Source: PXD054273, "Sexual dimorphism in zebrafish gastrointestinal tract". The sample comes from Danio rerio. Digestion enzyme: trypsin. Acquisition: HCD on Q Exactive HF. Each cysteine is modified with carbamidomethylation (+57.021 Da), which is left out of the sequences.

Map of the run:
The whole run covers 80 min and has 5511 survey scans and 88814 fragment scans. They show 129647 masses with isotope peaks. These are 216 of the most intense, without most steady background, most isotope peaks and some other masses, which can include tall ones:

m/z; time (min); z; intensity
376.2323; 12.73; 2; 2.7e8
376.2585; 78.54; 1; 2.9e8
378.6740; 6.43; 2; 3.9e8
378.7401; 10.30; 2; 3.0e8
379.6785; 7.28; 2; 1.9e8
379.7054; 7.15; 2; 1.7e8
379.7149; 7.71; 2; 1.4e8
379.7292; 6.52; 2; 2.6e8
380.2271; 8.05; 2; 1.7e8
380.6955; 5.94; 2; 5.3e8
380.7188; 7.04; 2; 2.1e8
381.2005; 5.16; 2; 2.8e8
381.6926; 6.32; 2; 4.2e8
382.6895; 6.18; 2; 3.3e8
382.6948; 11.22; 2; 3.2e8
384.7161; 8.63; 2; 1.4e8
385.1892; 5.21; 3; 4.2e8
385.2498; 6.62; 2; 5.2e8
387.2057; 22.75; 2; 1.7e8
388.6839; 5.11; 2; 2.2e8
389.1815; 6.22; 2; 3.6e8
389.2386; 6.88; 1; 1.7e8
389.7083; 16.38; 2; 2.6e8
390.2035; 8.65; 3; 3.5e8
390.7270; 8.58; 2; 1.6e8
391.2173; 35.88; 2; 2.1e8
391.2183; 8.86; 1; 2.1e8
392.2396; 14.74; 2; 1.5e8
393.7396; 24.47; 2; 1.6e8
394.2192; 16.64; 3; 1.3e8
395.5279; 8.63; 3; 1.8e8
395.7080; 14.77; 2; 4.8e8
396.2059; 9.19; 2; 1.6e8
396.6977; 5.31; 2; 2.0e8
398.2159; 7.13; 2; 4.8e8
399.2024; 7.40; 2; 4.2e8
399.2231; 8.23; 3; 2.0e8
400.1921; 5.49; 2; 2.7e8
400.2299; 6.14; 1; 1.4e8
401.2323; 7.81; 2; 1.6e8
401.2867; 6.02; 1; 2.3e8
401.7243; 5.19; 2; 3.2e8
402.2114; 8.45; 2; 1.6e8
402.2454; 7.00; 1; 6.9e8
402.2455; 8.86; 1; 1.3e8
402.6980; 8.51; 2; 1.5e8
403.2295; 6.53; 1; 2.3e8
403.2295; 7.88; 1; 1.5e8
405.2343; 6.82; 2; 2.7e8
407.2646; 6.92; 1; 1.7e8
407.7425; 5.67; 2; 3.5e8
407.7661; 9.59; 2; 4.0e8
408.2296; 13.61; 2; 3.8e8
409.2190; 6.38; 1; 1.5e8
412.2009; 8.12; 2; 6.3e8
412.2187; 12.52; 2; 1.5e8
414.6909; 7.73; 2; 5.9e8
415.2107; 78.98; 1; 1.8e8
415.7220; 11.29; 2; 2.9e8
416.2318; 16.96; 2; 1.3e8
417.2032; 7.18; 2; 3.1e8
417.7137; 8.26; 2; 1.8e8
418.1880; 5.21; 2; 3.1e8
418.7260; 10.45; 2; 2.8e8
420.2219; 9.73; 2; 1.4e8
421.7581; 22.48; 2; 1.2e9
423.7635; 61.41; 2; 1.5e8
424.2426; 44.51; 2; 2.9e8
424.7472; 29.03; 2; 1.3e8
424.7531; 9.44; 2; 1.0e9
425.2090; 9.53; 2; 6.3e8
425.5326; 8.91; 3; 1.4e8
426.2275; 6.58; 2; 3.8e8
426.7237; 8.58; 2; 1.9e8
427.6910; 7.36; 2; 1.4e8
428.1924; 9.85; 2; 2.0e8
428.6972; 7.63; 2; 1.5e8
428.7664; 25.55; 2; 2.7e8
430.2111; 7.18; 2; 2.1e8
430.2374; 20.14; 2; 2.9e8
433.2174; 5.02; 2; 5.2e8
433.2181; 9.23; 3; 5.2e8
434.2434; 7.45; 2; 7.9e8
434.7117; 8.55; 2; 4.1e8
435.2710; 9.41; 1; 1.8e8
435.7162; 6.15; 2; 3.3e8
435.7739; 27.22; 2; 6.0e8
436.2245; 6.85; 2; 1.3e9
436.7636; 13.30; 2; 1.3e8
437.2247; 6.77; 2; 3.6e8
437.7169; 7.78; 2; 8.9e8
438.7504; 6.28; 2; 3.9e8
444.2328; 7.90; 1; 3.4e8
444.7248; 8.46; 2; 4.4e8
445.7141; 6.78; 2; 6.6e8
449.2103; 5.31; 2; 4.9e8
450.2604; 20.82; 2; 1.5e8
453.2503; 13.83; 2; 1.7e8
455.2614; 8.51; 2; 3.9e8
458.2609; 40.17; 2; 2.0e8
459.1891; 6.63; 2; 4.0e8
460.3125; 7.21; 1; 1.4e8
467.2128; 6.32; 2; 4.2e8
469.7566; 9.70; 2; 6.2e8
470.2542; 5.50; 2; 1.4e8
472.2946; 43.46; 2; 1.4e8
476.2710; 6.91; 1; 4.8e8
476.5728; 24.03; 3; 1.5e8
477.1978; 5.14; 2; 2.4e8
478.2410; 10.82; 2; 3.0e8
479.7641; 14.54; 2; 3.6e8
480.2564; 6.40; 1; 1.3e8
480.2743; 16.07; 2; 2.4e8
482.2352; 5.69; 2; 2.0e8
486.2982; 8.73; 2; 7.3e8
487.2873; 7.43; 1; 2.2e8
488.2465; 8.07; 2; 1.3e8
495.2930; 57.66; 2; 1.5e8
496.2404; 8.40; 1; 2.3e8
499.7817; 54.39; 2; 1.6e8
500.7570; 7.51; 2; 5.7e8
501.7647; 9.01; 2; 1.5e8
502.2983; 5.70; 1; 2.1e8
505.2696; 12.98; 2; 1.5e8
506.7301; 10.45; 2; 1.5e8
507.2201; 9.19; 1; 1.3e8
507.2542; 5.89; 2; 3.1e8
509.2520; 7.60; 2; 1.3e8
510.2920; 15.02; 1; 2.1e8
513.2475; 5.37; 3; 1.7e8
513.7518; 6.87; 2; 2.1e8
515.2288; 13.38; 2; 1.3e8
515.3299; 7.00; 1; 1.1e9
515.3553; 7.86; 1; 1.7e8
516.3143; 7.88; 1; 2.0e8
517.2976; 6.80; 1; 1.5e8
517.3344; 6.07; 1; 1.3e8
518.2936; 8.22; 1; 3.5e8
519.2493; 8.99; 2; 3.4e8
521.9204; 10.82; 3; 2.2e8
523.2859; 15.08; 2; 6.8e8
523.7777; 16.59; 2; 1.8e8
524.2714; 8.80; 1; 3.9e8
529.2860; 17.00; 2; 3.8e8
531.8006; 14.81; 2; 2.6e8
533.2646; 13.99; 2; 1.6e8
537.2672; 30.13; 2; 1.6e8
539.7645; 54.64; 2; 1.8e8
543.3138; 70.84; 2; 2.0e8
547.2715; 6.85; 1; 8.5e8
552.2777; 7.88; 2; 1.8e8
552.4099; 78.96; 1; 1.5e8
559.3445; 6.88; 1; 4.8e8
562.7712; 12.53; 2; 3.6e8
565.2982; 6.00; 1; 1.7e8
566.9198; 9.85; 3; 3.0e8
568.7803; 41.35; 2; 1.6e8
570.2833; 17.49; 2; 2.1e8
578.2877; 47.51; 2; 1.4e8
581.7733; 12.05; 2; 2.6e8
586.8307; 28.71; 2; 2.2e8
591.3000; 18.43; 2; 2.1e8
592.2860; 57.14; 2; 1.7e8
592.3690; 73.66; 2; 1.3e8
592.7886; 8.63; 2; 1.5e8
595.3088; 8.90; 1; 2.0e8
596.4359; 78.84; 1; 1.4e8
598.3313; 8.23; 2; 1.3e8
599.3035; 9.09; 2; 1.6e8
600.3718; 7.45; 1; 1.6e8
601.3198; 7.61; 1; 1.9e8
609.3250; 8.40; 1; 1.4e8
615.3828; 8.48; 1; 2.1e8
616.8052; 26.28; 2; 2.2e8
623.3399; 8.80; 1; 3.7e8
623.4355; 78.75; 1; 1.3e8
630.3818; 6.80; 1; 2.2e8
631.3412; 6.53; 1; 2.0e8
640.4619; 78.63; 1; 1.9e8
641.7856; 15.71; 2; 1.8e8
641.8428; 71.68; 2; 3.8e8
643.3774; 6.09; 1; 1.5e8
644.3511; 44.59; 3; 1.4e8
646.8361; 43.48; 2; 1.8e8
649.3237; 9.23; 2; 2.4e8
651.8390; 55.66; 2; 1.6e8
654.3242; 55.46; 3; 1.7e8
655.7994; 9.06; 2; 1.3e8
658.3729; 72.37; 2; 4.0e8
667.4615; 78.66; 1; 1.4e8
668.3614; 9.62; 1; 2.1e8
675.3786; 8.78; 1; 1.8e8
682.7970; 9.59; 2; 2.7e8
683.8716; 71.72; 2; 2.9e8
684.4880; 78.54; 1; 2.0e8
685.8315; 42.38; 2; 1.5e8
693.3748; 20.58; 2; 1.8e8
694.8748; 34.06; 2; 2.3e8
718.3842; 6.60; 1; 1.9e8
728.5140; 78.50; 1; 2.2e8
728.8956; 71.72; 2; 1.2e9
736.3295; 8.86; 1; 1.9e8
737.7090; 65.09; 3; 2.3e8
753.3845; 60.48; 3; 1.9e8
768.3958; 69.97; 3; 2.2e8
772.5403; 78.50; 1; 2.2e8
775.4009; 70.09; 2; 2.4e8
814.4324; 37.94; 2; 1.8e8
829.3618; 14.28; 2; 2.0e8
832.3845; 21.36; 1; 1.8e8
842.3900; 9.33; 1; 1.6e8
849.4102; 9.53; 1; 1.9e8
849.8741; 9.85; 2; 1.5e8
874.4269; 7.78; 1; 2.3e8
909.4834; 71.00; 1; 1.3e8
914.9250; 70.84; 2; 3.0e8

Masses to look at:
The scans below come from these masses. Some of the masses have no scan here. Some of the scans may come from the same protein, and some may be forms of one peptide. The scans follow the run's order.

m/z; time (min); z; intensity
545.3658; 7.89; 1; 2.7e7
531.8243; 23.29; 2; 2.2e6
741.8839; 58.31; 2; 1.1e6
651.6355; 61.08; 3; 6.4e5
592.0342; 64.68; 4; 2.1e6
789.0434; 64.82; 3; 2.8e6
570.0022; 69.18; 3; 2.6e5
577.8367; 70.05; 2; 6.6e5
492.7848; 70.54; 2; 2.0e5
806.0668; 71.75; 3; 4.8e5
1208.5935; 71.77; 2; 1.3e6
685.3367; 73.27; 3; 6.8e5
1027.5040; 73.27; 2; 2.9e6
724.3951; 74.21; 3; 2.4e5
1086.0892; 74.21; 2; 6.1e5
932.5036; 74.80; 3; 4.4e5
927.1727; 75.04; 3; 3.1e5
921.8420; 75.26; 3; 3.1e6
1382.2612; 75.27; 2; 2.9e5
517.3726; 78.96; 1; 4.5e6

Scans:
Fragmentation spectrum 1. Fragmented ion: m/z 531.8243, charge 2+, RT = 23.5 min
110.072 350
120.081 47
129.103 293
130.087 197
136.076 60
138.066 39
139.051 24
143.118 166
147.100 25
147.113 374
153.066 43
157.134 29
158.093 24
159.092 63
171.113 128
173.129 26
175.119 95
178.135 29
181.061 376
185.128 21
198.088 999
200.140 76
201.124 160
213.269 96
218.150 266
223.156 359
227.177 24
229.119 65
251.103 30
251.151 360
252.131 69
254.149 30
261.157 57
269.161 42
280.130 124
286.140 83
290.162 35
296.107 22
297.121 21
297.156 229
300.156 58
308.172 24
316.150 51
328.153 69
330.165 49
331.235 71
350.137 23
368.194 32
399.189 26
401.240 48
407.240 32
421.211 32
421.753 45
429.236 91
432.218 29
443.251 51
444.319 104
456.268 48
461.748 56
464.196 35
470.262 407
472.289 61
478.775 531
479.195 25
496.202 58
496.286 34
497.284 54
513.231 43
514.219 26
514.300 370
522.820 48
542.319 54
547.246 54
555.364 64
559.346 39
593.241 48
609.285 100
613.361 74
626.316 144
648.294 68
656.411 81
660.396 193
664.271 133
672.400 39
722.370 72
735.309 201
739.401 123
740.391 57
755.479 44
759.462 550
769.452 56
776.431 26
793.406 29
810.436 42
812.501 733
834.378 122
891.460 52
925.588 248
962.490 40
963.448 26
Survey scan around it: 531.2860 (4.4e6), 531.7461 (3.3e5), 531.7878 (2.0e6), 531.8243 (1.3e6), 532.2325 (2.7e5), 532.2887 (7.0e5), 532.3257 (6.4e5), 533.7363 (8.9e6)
Suggested sequence: HLGVTPAVIR [99%]
Protein: Tripeptidyl-peptidase 1 (tpp1, F8W2M8)
Fragment annotation:
y8 812.501
b2 251.151
a2 223.156
H immonium 110.072
y9 925.588
y1 175.119
y6 656.411
y5 555.364
prec-18^2 522.820
y7 755.479
b3-18 290.162
b4 407.240
b3 308.172
y1-17 158.093

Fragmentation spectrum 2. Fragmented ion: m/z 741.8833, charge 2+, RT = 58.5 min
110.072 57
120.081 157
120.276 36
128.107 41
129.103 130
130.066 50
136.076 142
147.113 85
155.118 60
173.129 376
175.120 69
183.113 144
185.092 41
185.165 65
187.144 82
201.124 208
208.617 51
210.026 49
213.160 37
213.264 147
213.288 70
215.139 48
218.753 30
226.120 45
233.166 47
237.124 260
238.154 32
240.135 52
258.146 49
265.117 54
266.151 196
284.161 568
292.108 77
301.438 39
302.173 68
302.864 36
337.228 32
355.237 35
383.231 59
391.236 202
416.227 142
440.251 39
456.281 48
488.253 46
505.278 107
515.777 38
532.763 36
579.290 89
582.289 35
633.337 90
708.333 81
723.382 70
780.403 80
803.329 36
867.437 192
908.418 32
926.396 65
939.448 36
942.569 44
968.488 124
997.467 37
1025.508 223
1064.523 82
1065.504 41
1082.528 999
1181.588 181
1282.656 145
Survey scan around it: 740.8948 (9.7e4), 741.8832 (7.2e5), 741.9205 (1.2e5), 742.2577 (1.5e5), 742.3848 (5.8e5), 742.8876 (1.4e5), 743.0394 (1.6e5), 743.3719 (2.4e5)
Suggested sequence: VTTVGGTSFQNPFK [99%]
Protein: Tripeptidyl-peptidase 1 (tpp1, F8W2M8)
Fragment annotation:
y10 1082.528
b3-18 284.161
a2 173.129
y9 1025.508
b2 201.124
y3 391.236
y7 867.437
y11 1181.588
F immonium 120.081
y12 1282.656
b2-18 183.113
y1-18 129.103
y8 968.488
y4 505.278
y5 633.337
y1 147.113
y10-18 1064.523
y6 780.403
b3 302.173
b4-18 383.231
TVG-18 internal 240.135
TVG internal 258.146
y4-17 488.253
y10-17 1065.504
b5-18 440.251
y10-18^2 532.763

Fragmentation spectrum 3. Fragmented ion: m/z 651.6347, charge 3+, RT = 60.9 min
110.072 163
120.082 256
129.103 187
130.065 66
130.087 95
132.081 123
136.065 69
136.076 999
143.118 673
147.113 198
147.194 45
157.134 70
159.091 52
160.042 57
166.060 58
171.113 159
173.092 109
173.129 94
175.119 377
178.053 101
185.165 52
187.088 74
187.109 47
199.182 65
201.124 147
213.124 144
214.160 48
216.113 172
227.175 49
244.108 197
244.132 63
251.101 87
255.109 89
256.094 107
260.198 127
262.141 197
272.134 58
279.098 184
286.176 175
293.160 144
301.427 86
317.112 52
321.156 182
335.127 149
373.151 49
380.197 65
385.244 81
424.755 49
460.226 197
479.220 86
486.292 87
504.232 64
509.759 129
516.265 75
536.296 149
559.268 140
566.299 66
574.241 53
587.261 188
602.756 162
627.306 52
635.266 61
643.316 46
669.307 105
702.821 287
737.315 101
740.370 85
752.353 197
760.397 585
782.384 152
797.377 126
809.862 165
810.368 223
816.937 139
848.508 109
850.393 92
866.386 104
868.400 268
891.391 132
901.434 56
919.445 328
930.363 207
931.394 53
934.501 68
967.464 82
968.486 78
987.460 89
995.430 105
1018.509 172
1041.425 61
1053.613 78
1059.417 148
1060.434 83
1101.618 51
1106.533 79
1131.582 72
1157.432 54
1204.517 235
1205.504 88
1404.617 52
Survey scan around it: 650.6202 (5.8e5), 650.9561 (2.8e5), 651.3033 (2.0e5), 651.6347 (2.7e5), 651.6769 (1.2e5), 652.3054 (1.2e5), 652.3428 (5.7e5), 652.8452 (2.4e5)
Suggested sequence: GLYDVTVGCHLSCLDDK via the M+1 peak [99%]
Protein: Tripeptidyl-peptidase 1 (tpp1, F8W2M8)
Fragment annotation:
Y immonium 136.076
a2 143.118
y12^2 702.821
y10 1204.517
y14^2 iso1 810.368
y1 147.113
y2 262.141
y13^2 752.353
y1-18 129.103
y14^2 809.862
H immonium 110.072
y10^2 602.756
b2 171.113
y15^2 891.391
y6 737.315
y1-17 130.087
y7 850.393
y8 987.460
y2-18 244.132
y9^2 574.241
y12 1404.617

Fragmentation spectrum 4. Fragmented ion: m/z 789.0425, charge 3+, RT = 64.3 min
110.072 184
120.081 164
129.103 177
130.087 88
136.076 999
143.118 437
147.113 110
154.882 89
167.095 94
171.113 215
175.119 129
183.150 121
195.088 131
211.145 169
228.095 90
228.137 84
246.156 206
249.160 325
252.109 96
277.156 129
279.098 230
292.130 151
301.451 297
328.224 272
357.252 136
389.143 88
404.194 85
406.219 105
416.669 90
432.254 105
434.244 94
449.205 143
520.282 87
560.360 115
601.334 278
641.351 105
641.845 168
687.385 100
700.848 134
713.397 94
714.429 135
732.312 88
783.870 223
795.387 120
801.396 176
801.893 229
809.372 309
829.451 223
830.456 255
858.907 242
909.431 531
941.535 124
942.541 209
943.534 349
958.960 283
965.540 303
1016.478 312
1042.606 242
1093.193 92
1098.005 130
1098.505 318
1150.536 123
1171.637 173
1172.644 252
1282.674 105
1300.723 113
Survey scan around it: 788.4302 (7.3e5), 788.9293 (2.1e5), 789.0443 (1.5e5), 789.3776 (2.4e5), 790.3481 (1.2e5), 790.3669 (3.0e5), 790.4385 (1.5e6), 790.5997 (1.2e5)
Suggested sequence: GLYDVTVGCHLSCLDDKVEGK [99%]
Protein: Tripeptidyl-peptidase 1 (tpp1, F8W2M8)
Fragment annotation:
Y immonium 136.076
y16^2 909.431
a2 143.118
y19^2 iso1 1098.505
y18^2 1016.478
y14^2 809.372
y17^2 958.960
y15^2 858.907
b2 171.113
H immonium 110.072
y1-18 129.103
b4 449.205
y12^2 700.848
y19^2 1098.005
y10 1150.536
y1 147.113
y3^2 167.095
y1-17 130.087

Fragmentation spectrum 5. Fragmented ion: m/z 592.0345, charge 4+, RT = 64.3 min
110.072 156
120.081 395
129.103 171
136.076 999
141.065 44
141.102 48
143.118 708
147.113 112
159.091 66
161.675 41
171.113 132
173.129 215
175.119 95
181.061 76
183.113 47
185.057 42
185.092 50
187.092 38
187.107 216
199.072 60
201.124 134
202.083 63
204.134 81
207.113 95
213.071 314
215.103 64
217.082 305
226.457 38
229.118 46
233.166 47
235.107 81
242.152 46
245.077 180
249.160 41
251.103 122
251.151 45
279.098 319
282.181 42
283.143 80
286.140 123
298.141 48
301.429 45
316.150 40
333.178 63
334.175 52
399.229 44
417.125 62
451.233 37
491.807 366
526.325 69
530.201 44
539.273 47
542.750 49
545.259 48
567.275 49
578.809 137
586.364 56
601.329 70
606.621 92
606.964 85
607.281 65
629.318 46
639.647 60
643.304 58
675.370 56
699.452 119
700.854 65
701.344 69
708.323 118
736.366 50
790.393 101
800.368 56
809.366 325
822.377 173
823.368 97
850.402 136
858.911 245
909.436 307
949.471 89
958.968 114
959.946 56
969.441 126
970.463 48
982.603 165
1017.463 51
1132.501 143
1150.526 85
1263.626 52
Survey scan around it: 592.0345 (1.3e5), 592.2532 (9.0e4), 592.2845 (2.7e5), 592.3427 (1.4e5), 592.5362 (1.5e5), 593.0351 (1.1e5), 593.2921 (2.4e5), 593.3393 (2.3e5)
Same neutral mass as scan 4, at another charge and at about the same time. Recurring here: that scan's b2, y1, y10, y12^2, y14^2, y15^2, y16^2 and y17^2.
Suggested sequence: GLYDVTVGCHLSCLDDKVEGK [99%]
Protein: Tripeptidyl-peptidase 1 (tpp1, F8W2M8)
Fragment annotation:
Y immonium 136.076
a2 143.118
y14^2 809.366
YD internal 279.098
y16^2 909.436
y15^2 858.911
y2-17 187.107
VT-28 internal 173.129
y1-18 129.103
H immonium 110.072
y15-17^2 850.402
VT internal 201.124
b2 171.113
VEG internal 286.140
YD-28 internal 251.103
y17^2 958.968
y1 147.113
y7 790.393
y16^3 606.621
y10 1150.526
y2 204.134
y12^2 700.854
DV internal 215.103
y3 333.178
y17^3 639.647
y6 675.370
y14-18^2 800.368
b3 334.175
y11 1263.626
b10-18^2 542.750
VT-18 internal 183.113
LD internal 229.118
HL internal 251.151
y3-17 316.150

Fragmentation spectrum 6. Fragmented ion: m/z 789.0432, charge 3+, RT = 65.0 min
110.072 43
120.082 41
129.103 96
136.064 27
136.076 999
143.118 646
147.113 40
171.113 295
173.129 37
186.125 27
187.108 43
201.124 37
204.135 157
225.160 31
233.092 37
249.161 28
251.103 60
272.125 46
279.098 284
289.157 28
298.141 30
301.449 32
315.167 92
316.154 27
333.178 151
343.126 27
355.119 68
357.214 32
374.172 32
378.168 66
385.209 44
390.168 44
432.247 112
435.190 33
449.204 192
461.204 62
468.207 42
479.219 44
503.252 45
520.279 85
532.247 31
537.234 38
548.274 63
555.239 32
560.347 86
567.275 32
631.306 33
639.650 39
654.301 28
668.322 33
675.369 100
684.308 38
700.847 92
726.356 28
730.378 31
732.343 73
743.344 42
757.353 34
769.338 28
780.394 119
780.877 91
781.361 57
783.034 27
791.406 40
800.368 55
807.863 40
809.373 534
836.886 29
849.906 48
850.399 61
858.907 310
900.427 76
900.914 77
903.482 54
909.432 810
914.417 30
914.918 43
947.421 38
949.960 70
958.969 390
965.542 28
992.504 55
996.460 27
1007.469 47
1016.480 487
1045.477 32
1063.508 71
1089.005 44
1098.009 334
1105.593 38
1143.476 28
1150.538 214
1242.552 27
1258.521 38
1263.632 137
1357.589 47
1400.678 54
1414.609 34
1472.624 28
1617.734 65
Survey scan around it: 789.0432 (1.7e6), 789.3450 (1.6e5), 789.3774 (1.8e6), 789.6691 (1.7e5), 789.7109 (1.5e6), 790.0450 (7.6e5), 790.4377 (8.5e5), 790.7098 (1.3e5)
The same neutral mass as scan 5, in a different charge state. Shared peaks include scan 5's y6, y10, y11, y12^2, y14^2, y15^2, y16^2 and y17^2.
Suggested sequence: GLYDVTVGCHLSCLDDKVEGK [99%]
Protein: Tripeptidyl-peptidase 1 (tpp1, F8W2M8)
Fragment annotation:
Y immonium 136.076
y16^2 909.432
a2 143.118
y14^2 809.373
y18^2 1016.480
y17^2 958.969
y19^2 1098.009
y15^2 858.907
b2 171.113
YD internal 279.098
y10 1150.538
b4 449.204
y2 204.135
y3 333.178
y11 1263.632
y4 432.247
y6 675.369
y1-18 129.103
y3-18 315.167
y12^2 700.847
y5 560.347
a5 520.279
y16-17^2 900.914
y16-18^2 900.427
y19^3 732.343
y9 1063.508
y17-18^2 949.960
GCH internal 355.119
YDV internal 378.168
y14 1617.734
b5 548.274
y15-17^2 850.399
YD-28 internal 251.103
y14-18^2 800.368
y12 1400.678
y8 903.482
y15-18^2 849.906
y18-18^2 1007.469
YDVT internal 479.219
y19-18^2 1089.005
H immonium 110.072
y2-17 187.108
GCHL internal 468.207
y1 147.113
b9-18 947.421
VT-28 internal 173.129
VT internal 201.124
b6-18 631.306
KVE internal 357.214
b7-18 730.378
b15-18^2 836.886
y3-17 316.154
prec-18^3 783.034
y2-18 186.125

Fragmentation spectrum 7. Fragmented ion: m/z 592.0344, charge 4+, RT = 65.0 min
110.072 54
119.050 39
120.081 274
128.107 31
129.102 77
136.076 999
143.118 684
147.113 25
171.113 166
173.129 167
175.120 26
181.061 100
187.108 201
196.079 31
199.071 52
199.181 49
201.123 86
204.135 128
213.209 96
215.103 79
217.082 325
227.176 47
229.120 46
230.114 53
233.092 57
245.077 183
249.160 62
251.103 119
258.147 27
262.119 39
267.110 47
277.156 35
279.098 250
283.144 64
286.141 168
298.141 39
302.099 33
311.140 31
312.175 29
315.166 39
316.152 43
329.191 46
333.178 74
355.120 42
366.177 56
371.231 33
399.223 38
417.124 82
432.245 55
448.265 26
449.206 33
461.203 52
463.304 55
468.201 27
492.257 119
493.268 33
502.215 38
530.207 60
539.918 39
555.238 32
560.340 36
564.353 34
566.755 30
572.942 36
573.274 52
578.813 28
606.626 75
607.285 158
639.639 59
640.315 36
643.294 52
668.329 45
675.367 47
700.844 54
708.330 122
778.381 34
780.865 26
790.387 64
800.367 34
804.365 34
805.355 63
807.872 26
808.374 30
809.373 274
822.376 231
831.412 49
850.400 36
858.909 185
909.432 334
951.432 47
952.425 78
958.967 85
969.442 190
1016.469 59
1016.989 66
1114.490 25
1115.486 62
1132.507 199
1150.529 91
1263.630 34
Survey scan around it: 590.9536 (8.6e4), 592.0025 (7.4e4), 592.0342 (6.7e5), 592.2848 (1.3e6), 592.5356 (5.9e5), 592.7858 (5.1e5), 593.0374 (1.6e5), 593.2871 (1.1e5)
Same precursor as scan 5. Recurring here: that scan's y11, y12^2, y14^2, y15^2, y16^2, y16^3, y17^2 and y17^3.
Suggested sequence: GLYDVTVGCHLSCLDDKVEGK [99%]
Protein: Tripeptidyl-peptidase 1 (tpp1, F8W2M8)
Fragment annotation:
Y immonium 136.076
a2 143.118
y16^2 909.432
y14^2 809.373
YD internal 279.098
y2-17 187.108
y15^2 858.909
VEG internal 286.141
VT-28 internal 173.129
b2 171.113
y2 204.135
YD-28 internal 251.103
y10 1150.529
VT internal 201.123
y17^2 958.967
DV internal 215.103
y1-18 129.102
y16^3 606.626
y3 333.178
b18^2 1016.989
y7 790.387
LY-28 internal 249.160
y18^2 1016.469
y17^3 639.639
y4 432.245
H immonium 110.072
y12^2 700.844
y15^3 iso1 573.274
y6 675.367
LD internal 229.120
y3-17 316.152
GCH internal 355.120
y14^3 539.918
y3-18 315.166
y15-17^2 850.400
y5 560.340
y15^3 572.942
LY internal 277.156
y11 1263.630
y14-18^2 800.367
b4 449.206
TVG internal 258.147
GCHL internal 468.201
y13^2 780.865
y1 147.113

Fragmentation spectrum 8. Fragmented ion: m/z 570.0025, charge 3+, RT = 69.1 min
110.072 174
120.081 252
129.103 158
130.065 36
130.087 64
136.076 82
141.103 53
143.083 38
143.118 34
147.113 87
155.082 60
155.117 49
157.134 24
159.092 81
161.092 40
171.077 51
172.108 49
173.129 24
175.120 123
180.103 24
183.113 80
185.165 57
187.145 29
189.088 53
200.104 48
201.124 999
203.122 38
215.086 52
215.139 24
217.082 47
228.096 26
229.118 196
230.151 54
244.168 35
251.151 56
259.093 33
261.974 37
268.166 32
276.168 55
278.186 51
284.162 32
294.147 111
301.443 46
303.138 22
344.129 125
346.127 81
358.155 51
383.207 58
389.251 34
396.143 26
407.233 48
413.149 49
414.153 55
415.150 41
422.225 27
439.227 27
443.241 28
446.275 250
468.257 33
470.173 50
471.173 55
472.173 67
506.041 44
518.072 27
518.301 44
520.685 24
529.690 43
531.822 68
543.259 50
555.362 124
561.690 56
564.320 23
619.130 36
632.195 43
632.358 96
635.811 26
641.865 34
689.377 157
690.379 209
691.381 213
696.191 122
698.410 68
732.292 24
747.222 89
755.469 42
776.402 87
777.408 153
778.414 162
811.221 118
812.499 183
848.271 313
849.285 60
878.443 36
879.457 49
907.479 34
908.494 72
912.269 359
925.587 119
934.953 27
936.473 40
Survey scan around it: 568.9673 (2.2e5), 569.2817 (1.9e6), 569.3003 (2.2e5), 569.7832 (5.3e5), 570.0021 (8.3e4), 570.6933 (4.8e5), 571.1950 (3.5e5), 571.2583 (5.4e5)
Against scan 1, this peptide measures about 645.35 Da heavier. The peaks in common include scan 1's y1, y5, y7, y8 and y9.
Suggested sequence: QAILGYHLGVTPAVIR [98%]
Protein: Tripeptidyl-peptidase 1 (tpp1, F8W2M8)
Fragment annotation:
y8 812.499
H immonium 110.072
y5 555.362
y1 175.120
y9 925.587
Y immonium 136.076
y10^2 531.822
y13^2 698.410
b7-18^2 383.207
y5^2 278.186
b8-17 879.457
a2 172.108
b2 200.104
y7 755.469
y12^2 641.865
b9-18^2 468.257
prec-17^3 564.320
Probable co-eluting peptide: CVTSGWGLTR (2+, m/z 568.78): y2 276.168, y3 389.251, y4 446.275, y6 689.377, y7 776.402

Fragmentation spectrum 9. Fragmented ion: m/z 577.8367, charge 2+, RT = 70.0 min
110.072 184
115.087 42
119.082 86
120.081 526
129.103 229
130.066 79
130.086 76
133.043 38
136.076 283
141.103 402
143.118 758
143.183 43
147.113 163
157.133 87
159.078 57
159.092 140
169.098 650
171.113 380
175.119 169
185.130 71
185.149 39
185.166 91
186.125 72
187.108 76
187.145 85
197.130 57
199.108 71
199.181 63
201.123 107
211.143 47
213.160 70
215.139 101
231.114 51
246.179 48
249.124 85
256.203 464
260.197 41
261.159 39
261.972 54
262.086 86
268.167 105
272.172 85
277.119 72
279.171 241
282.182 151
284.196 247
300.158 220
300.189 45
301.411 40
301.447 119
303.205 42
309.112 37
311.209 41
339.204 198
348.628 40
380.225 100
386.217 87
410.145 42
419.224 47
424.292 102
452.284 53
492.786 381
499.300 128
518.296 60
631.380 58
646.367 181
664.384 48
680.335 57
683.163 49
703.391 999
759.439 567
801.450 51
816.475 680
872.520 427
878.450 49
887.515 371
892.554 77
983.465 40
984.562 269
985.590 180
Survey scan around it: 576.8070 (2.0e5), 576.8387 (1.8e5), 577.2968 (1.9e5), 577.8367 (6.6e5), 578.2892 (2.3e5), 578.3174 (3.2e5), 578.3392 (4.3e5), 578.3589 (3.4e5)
Suggested sequence: GLPALGFINPR [99%]
Protein: Tripeptidyl-peptidase 1 (tpp1, F8W2M8)
Fragment annotation:
y6 703.391
a2 143.118
y7 816.475
PA internal 169.098
F immonium 120.081
PA-28 internal 141.103
y9^2 492.786
b2 171.113
y8 887.515
y9 984.562
b4 339.204
y5 646.367
y1 175.119
LPA internal 282.182
y4 499.300
b3 268.167
a5 424.292
AL-28 internal 157.133
y3 386.217
y2 272.172
AL internal 185.130
b5 452.284
LP internal 211.143
a4 311.209
FI internal 261.159

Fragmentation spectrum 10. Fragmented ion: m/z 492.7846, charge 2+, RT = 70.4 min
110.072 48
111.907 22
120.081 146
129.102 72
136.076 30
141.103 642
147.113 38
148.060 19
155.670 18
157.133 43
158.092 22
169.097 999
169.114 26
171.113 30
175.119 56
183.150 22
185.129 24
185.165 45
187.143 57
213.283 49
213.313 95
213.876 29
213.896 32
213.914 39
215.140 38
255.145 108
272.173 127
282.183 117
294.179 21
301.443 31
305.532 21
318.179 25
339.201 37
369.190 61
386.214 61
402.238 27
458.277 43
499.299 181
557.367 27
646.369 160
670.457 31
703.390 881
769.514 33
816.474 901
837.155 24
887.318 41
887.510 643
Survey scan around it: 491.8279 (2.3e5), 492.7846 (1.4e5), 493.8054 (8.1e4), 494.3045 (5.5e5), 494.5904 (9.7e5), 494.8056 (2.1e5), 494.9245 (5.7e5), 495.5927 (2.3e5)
Relative to scan 9, the neutral mass is about 170.10 Da lighter. Recurring here: that scan's y1, y2, y3, y4, y5, y6, y7 and y8. Shifted by that mass: that scan's b4 to 169.097 (b2 here), b5 to 282.183 (b3 here).
Suggested sequence: PALGFINPR [99%]
Protein: Tripeptidyl-peptidase 1 (tpp1, F8W2M8)
Fragment annotation:
b2 169.097
y7 816.474
y6 703.390
y8 887.510
a2 141.103
y4 499.299
y5 646.369
F immonium 120.081
y2 272.173
b3 282.183
y2-17 255.145
y3-17 369.190
y3 386.214
y1 175.119
AL-28 internal 157.133
b4 339.201
LG internal 171.113
LGF internal 318.179
AL internal 185.129
y1-17 158.092

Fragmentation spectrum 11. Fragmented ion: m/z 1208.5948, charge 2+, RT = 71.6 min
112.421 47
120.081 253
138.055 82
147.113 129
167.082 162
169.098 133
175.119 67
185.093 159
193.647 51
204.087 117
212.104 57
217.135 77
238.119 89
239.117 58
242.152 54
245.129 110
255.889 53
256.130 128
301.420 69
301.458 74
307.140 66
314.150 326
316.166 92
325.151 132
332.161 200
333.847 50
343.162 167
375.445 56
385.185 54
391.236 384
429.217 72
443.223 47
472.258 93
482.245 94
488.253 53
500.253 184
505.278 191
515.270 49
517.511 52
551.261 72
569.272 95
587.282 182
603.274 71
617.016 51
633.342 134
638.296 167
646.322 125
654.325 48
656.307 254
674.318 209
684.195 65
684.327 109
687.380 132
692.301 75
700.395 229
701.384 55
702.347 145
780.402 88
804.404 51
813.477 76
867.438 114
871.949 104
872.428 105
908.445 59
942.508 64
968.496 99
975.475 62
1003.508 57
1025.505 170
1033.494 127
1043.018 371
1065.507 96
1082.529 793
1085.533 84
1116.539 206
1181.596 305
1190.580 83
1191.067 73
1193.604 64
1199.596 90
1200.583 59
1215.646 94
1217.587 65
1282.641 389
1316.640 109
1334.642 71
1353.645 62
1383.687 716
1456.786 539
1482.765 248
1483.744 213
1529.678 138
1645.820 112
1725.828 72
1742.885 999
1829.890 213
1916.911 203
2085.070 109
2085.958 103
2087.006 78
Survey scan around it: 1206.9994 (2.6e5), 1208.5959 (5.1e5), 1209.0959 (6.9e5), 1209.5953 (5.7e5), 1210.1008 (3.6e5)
Compared with scan 2, the neutral mass is about 933.42 Da heavier. Recurring here: that scan's y5, y6, y7, y8, y9, y10, y11 and y12.
Suggested sequence: PSFPASSPYVTTVGGTSFQNPFK [99%]
Protein: Tripeptidyl-peptidase 1 (tpp1, F8W2M8)
Fragment annotation:
y16 1742.885
y10 1082.529
y13 1383.687
y12 1282.641
y3 391.236
y20^2 1043.018
b3-18 314.150
y11 1181.596
b7-18 656.307
F immonium 120.081
y14 1482.765
y17 1829.890
b7 674.318
y21^2 1116.539
y18 1916.911
b3 332.161
y4 505.278
b5 500.253
b6 587.282
y9 1025.505
PASS internal 343.162
b2-18 167.082
b2 185.093
y5 633.342
PA internal 169.098
y1 147.113
PAS internal 256.130
b10 1033.494
a7 646.322
y7 867.438
y15 1645.820
FP internal 245.129
b13-18 1316.640
y20 2085.070
y16^2 871.949
y8 968.496
y10-17 1065.507
b6-18 569.272
b5-18 482.245
a5 472.258
FPA internal 316.166
prec-18^2 1199.596
PAS-18 internal 238.119
y6 780.402
FP-28 internal 217.135
b4 429.217
y16-17 1725.828
b13 1334.642
PASSPY internal 603.274
b12-18 1217.587
NP internal 212.104
y4-17 488.253

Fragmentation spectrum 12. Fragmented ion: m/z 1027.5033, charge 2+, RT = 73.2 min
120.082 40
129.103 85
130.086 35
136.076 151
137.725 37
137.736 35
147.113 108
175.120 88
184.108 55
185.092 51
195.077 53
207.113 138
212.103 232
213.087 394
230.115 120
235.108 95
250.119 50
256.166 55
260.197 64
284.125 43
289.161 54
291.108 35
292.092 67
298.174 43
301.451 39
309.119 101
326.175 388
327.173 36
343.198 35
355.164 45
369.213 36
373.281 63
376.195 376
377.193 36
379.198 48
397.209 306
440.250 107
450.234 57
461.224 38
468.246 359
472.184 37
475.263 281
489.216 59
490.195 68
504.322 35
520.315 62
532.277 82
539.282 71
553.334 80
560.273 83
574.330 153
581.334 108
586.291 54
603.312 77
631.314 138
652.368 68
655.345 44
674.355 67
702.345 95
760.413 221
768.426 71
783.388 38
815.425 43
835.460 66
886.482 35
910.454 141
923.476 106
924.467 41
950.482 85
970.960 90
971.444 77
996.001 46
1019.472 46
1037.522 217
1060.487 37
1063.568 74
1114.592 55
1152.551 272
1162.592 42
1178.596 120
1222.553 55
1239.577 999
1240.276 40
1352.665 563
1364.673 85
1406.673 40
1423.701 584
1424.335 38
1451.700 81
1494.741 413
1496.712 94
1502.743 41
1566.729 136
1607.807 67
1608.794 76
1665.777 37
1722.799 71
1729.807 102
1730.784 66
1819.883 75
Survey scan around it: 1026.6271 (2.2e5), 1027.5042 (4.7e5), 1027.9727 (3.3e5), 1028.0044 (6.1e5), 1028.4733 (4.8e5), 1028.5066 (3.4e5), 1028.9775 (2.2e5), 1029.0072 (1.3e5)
Suggested sequence: AYPDLAALSDNYWVVSNR [99%]
Protein: Tripeptidyl-peptidase 1 (tpp1, F8W2M8)
Fragment annotation:
y10 1239.577
y12 1423.701
y11 1352.665
y13 1494.741
PD internal 213.087
PDL internal 326.175
y3 376.195
PDLAA internal 468.246
PDLA internal 397.209
y4 475.263
y9 1152.551
y6 760.413
y8 1037.522
y5 574.330
Y immonium 136.076
y16^2 910.454
b6 631.314
a2 207.113
PDLAAL internal 581.334
y7 923.476
b2 235.108
b7 702.345
y1 175.120
b5 560.273
a5 532.277
a6 603.312
y16 1819.883
a7 674.355
y14 1607.807
LAA internal 256.166
y10-17 1222.553
y2 289.161
PD-28 internal 185.092
b8 815.425
y12-17 1406.673
AALS internal 343.198
Probable co-eluting peptide: NPNYDSWDLDSDIM(ox)LIK (2+, m/z 1027.97): y1 147.113, b2 212.103, y2 260.197, y3 373.281, y4 520.315, y7 835.460, y9 1063.568, y10 1178.596, y11 1364.673, y14 1729.807

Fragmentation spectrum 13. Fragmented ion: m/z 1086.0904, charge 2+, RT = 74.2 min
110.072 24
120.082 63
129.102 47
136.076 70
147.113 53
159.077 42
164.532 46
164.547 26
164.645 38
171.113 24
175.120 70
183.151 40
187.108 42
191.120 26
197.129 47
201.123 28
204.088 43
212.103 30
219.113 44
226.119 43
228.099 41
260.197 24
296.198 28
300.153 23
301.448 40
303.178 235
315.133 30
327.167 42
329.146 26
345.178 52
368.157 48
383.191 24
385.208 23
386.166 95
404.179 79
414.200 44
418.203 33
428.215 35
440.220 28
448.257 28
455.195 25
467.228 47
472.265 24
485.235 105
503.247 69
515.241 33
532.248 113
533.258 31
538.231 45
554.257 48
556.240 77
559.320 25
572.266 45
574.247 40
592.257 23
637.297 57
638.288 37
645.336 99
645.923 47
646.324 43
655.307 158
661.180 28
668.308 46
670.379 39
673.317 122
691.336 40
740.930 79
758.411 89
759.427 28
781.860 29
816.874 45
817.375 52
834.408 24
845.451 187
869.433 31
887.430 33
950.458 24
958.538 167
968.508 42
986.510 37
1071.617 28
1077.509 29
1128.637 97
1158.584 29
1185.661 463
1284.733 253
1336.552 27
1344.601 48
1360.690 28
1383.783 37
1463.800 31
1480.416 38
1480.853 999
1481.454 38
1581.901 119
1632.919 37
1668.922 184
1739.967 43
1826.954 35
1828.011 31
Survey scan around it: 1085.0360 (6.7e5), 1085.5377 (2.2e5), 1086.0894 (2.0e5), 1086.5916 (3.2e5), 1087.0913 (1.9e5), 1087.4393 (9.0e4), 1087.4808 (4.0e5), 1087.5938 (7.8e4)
Suggested sequence: VSGTSASTPVVGGILSLINDQR [99%]
Protein: Tripeptidyl-peptidase 1 (tpp1, F8W2M8)
Fragment annotation:
y14 1480.853
y11 1185.661
y12 1284.733
y2 303.178
y7 845.451
y16 1668.922
y8 958.538
b8-18 673.317
y15 1581.901
y4 532.248
b6-18 485.235
y5 645.336
y10 1128.637
y6 758.411
y14^2 740.930
y1 175.120
b6 503.247
b4 345.178
PV internal 197.129
b7-18 572.266
b5-18 414.200
y17 1739.967
b3-18 226.119
b11-18 968.508
b4-18 327.167
GT internal 159.077
b2 187.108
b8 691.336
b11 986.510
y3 418.203
b10-18 869.433
PVV internal 296.198
LS internal 201.123
y9 1071.617
GI internal 171.113
STPV internal 385.208

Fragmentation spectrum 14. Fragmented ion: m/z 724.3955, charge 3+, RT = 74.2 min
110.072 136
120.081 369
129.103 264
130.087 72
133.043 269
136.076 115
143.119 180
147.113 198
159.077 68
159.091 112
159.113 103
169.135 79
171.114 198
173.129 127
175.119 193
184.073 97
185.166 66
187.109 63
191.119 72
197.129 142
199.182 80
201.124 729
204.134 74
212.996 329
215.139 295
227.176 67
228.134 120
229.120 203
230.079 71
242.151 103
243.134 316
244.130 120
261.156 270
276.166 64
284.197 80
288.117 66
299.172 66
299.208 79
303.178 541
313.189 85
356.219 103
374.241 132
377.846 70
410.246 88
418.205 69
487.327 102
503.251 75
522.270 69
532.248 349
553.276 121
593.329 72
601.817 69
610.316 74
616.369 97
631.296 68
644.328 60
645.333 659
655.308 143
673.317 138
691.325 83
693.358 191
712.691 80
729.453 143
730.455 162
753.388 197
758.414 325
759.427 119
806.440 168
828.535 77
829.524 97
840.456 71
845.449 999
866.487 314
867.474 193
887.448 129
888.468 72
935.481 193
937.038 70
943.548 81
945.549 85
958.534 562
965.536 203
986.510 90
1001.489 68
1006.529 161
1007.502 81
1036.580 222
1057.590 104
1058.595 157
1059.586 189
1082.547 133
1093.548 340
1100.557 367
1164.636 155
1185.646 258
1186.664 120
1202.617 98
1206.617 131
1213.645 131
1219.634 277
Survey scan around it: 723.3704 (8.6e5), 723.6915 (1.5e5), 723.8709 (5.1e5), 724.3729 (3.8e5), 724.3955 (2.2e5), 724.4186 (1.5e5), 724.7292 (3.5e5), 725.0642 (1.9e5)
Same neutral mass as scan 13, in a different charge state and at about the same time. Recurring here: scan 13's y1, y2, y3, y4, y5, y6, y7 and y8.
Suggested sequence: VSGTSASTPVVGGILSLINDQR [99%]
Protein: Tripeptidyl-peptidase 1 (tpp1, F8W2M8)
Fragment annotation:
y7 845.449
y5 645.333
y8 958.534
y2 303.178
b13 1100.557
y4 532.248
y6 758.414
a14 1185.646
y1 175.119
b8-18 673.317
b13-18 1082.547
b14 1213.645
b10 887.448
b3 244.130
GGI internal 228.134
a2 159.113
b11 986.510
VVGG internal 313.189
b8 691.325
GIL internal 284.197
b6 503.251
y11^2 593.329
y3 418.205
b2 187.109

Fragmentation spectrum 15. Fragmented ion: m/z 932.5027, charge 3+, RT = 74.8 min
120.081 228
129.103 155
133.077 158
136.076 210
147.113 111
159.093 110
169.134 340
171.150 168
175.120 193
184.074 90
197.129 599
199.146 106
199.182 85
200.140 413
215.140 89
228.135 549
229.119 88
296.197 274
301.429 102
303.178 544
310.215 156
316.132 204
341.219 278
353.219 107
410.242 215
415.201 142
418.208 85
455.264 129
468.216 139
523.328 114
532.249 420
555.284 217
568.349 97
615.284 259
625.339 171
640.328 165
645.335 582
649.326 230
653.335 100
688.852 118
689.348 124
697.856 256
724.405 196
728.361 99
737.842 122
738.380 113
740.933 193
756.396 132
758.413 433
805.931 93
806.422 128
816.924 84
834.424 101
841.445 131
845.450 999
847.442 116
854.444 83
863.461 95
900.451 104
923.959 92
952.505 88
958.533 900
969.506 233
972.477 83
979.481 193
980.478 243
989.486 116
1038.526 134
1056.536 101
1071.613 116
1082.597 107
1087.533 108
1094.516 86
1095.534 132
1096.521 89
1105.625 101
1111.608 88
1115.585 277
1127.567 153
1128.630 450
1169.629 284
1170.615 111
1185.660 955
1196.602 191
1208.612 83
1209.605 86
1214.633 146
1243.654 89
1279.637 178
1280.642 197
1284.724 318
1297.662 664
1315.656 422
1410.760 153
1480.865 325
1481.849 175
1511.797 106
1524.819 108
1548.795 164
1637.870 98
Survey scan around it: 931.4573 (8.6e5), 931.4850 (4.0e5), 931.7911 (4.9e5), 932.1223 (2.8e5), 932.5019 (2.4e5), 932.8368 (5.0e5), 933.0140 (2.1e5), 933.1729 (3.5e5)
Compared with scan 13, this peptide measures about 624.32 Da heavier. Shared peaks include scan 13's y7, y8, y9, y10, y11, y12, y14 and y14^2. Moved by the same mass: that scan's b4 to 969.506 (b9 here), b6 to 1127.567 (b11 here), b8 to 1315.656 (b13 here).
Suggested sequence: VPIPW(diox)VSGTSASTPVVGGILSLINDQR [85%]
Protein: Tripeptidyl-peptidase 1 (tpp1, F8W2M8)
Fragment annotation:
y7 845.450
y11 1185.660
y8 958.533
b13-18 1297.662
b2 197.129
y5 645.335
IN internal 228.135
y2 303.178
y10 1128.630
y6 758.413
b13 1315.656
y4 532.249
IN-28 internal 200.140
a2 169.134
y14 1480.865
y12 1284.724
LIN internal 341.219
PVV internal 296.197
b9 969.506
PVVGG internal 410.242
PW(diox) internal 316.132
b6 724.405
y1 175.120
y14^2 740.933
b12-18 1196.602
b5 625.339
VV-28 internal 171.150
b3 310.215
b11 1127.567
PW(diox)V internal 415.201
b10-18 1038.526
y9 1071.613
PVVGGI internal 523.328
W immonium 159.093
PVVG internal 353.219
VV internal 199.146
b15 1511.797
b10 1056.536
y24^2 1243.654
y10-17 1111.608
y3 418.208

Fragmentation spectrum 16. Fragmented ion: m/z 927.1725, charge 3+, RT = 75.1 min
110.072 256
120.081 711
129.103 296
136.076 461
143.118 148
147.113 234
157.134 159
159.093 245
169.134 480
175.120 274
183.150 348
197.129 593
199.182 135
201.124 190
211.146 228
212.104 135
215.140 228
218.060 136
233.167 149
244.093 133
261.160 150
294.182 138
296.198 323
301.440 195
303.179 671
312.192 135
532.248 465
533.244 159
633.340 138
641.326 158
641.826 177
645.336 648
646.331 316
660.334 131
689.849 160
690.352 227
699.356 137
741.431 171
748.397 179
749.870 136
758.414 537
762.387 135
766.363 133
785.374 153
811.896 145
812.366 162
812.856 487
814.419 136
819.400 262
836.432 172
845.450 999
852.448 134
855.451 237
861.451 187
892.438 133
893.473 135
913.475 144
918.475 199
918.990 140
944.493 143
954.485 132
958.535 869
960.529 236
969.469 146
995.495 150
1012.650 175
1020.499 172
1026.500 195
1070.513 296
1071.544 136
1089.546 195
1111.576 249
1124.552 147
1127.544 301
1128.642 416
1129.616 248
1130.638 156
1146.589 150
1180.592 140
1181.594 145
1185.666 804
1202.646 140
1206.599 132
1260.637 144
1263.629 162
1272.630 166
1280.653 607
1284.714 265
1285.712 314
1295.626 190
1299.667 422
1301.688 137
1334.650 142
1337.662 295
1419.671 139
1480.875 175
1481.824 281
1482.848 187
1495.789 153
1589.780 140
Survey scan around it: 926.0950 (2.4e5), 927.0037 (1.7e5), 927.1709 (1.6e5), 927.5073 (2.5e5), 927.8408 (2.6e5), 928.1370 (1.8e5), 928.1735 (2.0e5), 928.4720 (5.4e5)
Suggested sequence: VPIPW(ox)VSGTSASTPVVGGILSLINDQR [45%]; else VPIP(ox)WVSGTSASTPVVGGILSLINDQR [20%]
Protein: Tripeptidyl-peptidase 1 (tpp1, F8W2M8), if the peptide is right
Fragment annotation under the best match:
y7 845.450
y8 958.535
y11 1185.666
y2 303.179
y5 645.336
b2 197.129
y6 758.414
a2 169.134
y4 532.248
b13 1299.667
y10 1128.642
PVV internal 296.198
y12 iso1 1285.712
y1 175.120
y12 1284.714
b11 1111.576
W immonium 159.093
y14 1480.875
b15 1495.789
b12-18 iso1 1181.594
b12-18 1180.592
b8 852.448

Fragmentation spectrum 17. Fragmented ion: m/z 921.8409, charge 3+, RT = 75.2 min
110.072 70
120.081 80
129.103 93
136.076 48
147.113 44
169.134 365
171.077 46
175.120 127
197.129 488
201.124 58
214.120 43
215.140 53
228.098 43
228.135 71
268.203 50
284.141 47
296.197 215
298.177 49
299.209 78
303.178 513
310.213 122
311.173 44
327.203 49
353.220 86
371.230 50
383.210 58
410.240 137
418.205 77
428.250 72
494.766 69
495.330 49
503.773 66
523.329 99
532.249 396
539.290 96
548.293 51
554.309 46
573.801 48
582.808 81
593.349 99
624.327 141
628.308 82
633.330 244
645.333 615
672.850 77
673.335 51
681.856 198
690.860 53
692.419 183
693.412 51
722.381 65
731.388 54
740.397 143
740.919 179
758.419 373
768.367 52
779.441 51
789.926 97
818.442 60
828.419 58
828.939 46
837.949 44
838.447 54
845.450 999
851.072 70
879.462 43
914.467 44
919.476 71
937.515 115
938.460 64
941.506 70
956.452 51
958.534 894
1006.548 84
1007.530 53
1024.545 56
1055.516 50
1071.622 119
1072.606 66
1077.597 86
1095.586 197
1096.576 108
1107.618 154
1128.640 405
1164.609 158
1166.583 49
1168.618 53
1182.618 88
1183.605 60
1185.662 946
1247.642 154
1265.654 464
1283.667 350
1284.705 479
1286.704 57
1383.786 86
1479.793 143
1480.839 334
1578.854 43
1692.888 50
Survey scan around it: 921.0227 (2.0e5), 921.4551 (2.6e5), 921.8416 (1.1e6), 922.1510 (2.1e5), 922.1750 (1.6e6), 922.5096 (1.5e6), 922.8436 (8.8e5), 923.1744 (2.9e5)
Compared with scan 15, the neutral mass is about 31.99 Da lighter. The peaks in common include scan 15's y5, y6, y7, y8, y9, y10, y11 and y14. Moved by the same mass: scan 15's b5 to 593.349, b6 to 692.419, b9 to 937.515, b10 to 1024.545, b11 to 1095.586.
Suggested sequence: VPIPWVSGTSASTPVVGGILSLINDQR [95%]; else PVIPWVSGTSASTPVVGGILSLINDQR [5%]
Protein: Tripeptidyl-peptidase 1 (tpp1, F8W2M8)
Fragment annotation under the best match:
y7 845.450
y11 1185.662
y8 958.534
y5 645.333
y2 303.178
b2 197.129
b13-18 1265.654
y10 1128.640
y4 532.249
y6 758.419
a2 169.134
b13 1283.667
y14 1480.839
PVV internal 296.197
b11 1095.586
b6 692.419
b12-18 1164.609
b15 1479.793
PVVGG internal 410.240
y1 175.120
b3 310.213
y9 1071.622
b9 937.515
PVVGGI internal 523.329
b5 593.349
b12 1182.618
y13 1383.786
PVVG internal 353.220
b10-18 1006.548
y5-17 628.308
y3 418.205
SLIN internal 428.250
IN internal 228.135
y8-17 941.506
LS internal 201.124
PWV internal 383.210
y7-17 828.419
b10 1024.545
b7 779.441
b18 1692.888
GILS internal 371.230
VGGI internal 327.203
TPV internal 298.177
PW internal 284.141
b16 1578.854
VGG internal 214.120

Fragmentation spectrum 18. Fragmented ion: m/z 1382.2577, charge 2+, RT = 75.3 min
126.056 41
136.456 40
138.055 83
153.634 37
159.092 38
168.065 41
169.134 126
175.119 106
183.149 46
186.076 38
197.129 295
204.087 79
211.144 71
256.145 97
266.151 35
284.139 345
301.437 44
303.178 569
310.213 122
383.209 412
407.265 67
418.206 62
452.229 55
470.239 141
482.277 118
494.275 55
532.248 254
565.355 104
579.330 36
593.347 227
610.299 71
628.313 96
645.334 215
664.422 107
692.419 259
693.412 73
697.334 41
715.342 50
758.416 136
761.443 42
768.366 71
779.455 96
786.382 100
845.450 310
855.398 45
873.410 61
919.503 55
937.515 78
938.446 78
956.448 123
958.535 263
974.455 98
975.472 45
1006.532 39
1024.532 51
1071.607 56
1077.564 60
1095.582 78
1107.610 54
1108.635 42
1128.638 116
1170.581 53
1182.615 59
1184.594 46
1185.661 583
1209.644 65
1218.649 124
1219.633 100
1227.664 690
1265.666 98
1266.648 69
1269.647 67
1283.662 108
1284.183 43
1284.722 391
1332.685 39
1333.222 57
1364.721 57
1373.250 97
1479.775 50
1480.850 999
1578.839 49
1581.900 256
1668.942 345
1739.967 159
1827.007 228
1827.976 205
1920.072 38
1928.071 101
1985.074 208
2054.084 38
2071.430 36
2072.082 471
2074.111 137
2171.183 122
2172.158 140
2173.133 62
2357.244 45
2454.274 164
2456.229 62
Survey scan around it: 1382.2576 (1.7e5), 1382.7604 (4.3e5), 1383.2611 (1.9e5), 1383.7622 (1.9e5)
The same neutral mass as scan 17, at another charge and at about the same time. Recurring here: that scan's y5, y6, y7, y8, y9, y10, y11 and y14.
Suggested sequence: VPIPWVSGTSASTPVVGGILSLINDQR [99%]
Protein: Tripeptidyl-peptidase 1 (tpp1, F8W2M8)
Fragment annotation:
y14 1480.850
y24^2 1227.664
y11 1185.661
y2 303.178
y21 2072.082
PWV internal 383.209
y12 1284.722
y16 1668.942
PW internal 284.139
y7 845.450
b2 197.129
y8 958.535
b6 692.419
y15 1581.900
y4 532.248
y18 1827.007
b5 593.347
y5 645.334
y20 1985.074
y24 2454.274
y17 1739.967
PWVS internal 470.239
y6 758.416
a2 169.134
y24-18^2 1218.649
b3 310.213
y22 2171.183
y10 1128.638
b13 1283.662
a6 664.422
y1 175.119
y19 1928.071
b13-18 1265.666
prec-18^2 1373.250
PW-28 internal 256.145
y5-17 628.313
b7 779.455
b11 1095.582
b9 937.515
PI internal 211.144
b4 407.265
y3 418.206
b11-18 1077.564
b12 1182.615
y9 1071.607
b9-18 919.503
PIPW internal 494.275
b10 1024.532
b15 1479.775
b16 1578.839
PI-28 internal 183.149
y23 2357.244
y25^2 1284.183
b7-18 761.443
b10-18 1006.532
W immonium 159.092
y21-18 2054.084

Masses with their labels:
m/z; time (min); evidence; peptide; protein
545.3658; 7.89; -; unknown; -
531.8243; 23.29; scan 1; HLGVTPAVIR; tpp1
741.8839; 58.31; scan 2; VTTVGGTSFQNPFK; tpp1
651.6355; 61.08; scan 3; GLYDVTVGCHLSCLDDK via the M+1 peak; tpp1
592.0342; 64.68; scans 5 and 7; GLYDVTVGCHLSCLDDKVEGK; tpp1
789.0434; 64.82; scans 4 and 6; GLYDVTVGCHLSCLDDKVEGK; tpp1
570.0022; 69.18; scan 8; QAILGYHLGVTPAVIR; tpp1
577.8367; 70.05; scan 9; GLPALGFINPR; tpp1
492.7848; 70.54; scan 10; PALGFINPR; tpp1
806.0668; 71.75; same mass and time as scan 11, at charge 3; PSFPASSPYVTTVGGTSFQNPFK; tpp1
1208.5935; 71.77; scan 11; PSFPASSPYVTTVGGTSFQNPFK; tpp1
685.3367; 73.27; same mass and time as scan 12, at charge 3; AYPDLAALSDNYWVVSNR; tpp1
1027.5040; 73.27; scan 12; AYPDLAALSDNYWVVSNR; tpp1
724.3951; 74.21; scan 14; VSGTSASTPVVGGILSLINDQR; tpp1
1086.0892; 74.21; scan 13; VSGTSASTPVVGGILSLINDQR; tpp1
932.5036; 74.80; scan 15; VPIPW(diox)VSGTSASTPVVGGILSLINDQR; tpp1
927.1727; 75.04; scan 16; VPIPW(ox)VSGTSASTPVVGGILSLINDQR (only a guess); tpp1, if the peptide is right
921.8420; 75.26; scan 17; VPIPWVSGTSASTPVVGGILSLINDQR; tpp1
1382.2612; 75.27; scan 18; VPIPWVSGTSASTPVVGGILSLINDQR; tpp1
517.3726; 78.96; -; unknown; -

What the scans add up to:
- Scans 1, 2, 3, 4, 5, 6, 7, 8, 9, 10, 11, 12, 13, 14, 15, 17 and 18: 11 peptides of Tripeptidyl-peptidase 1 (tpp1, F8W2M8). These scans cover residues 186-201, 371-393, 443-487, 491-501 and 509-529 of its 557 residues. Scan 16 may belong here too.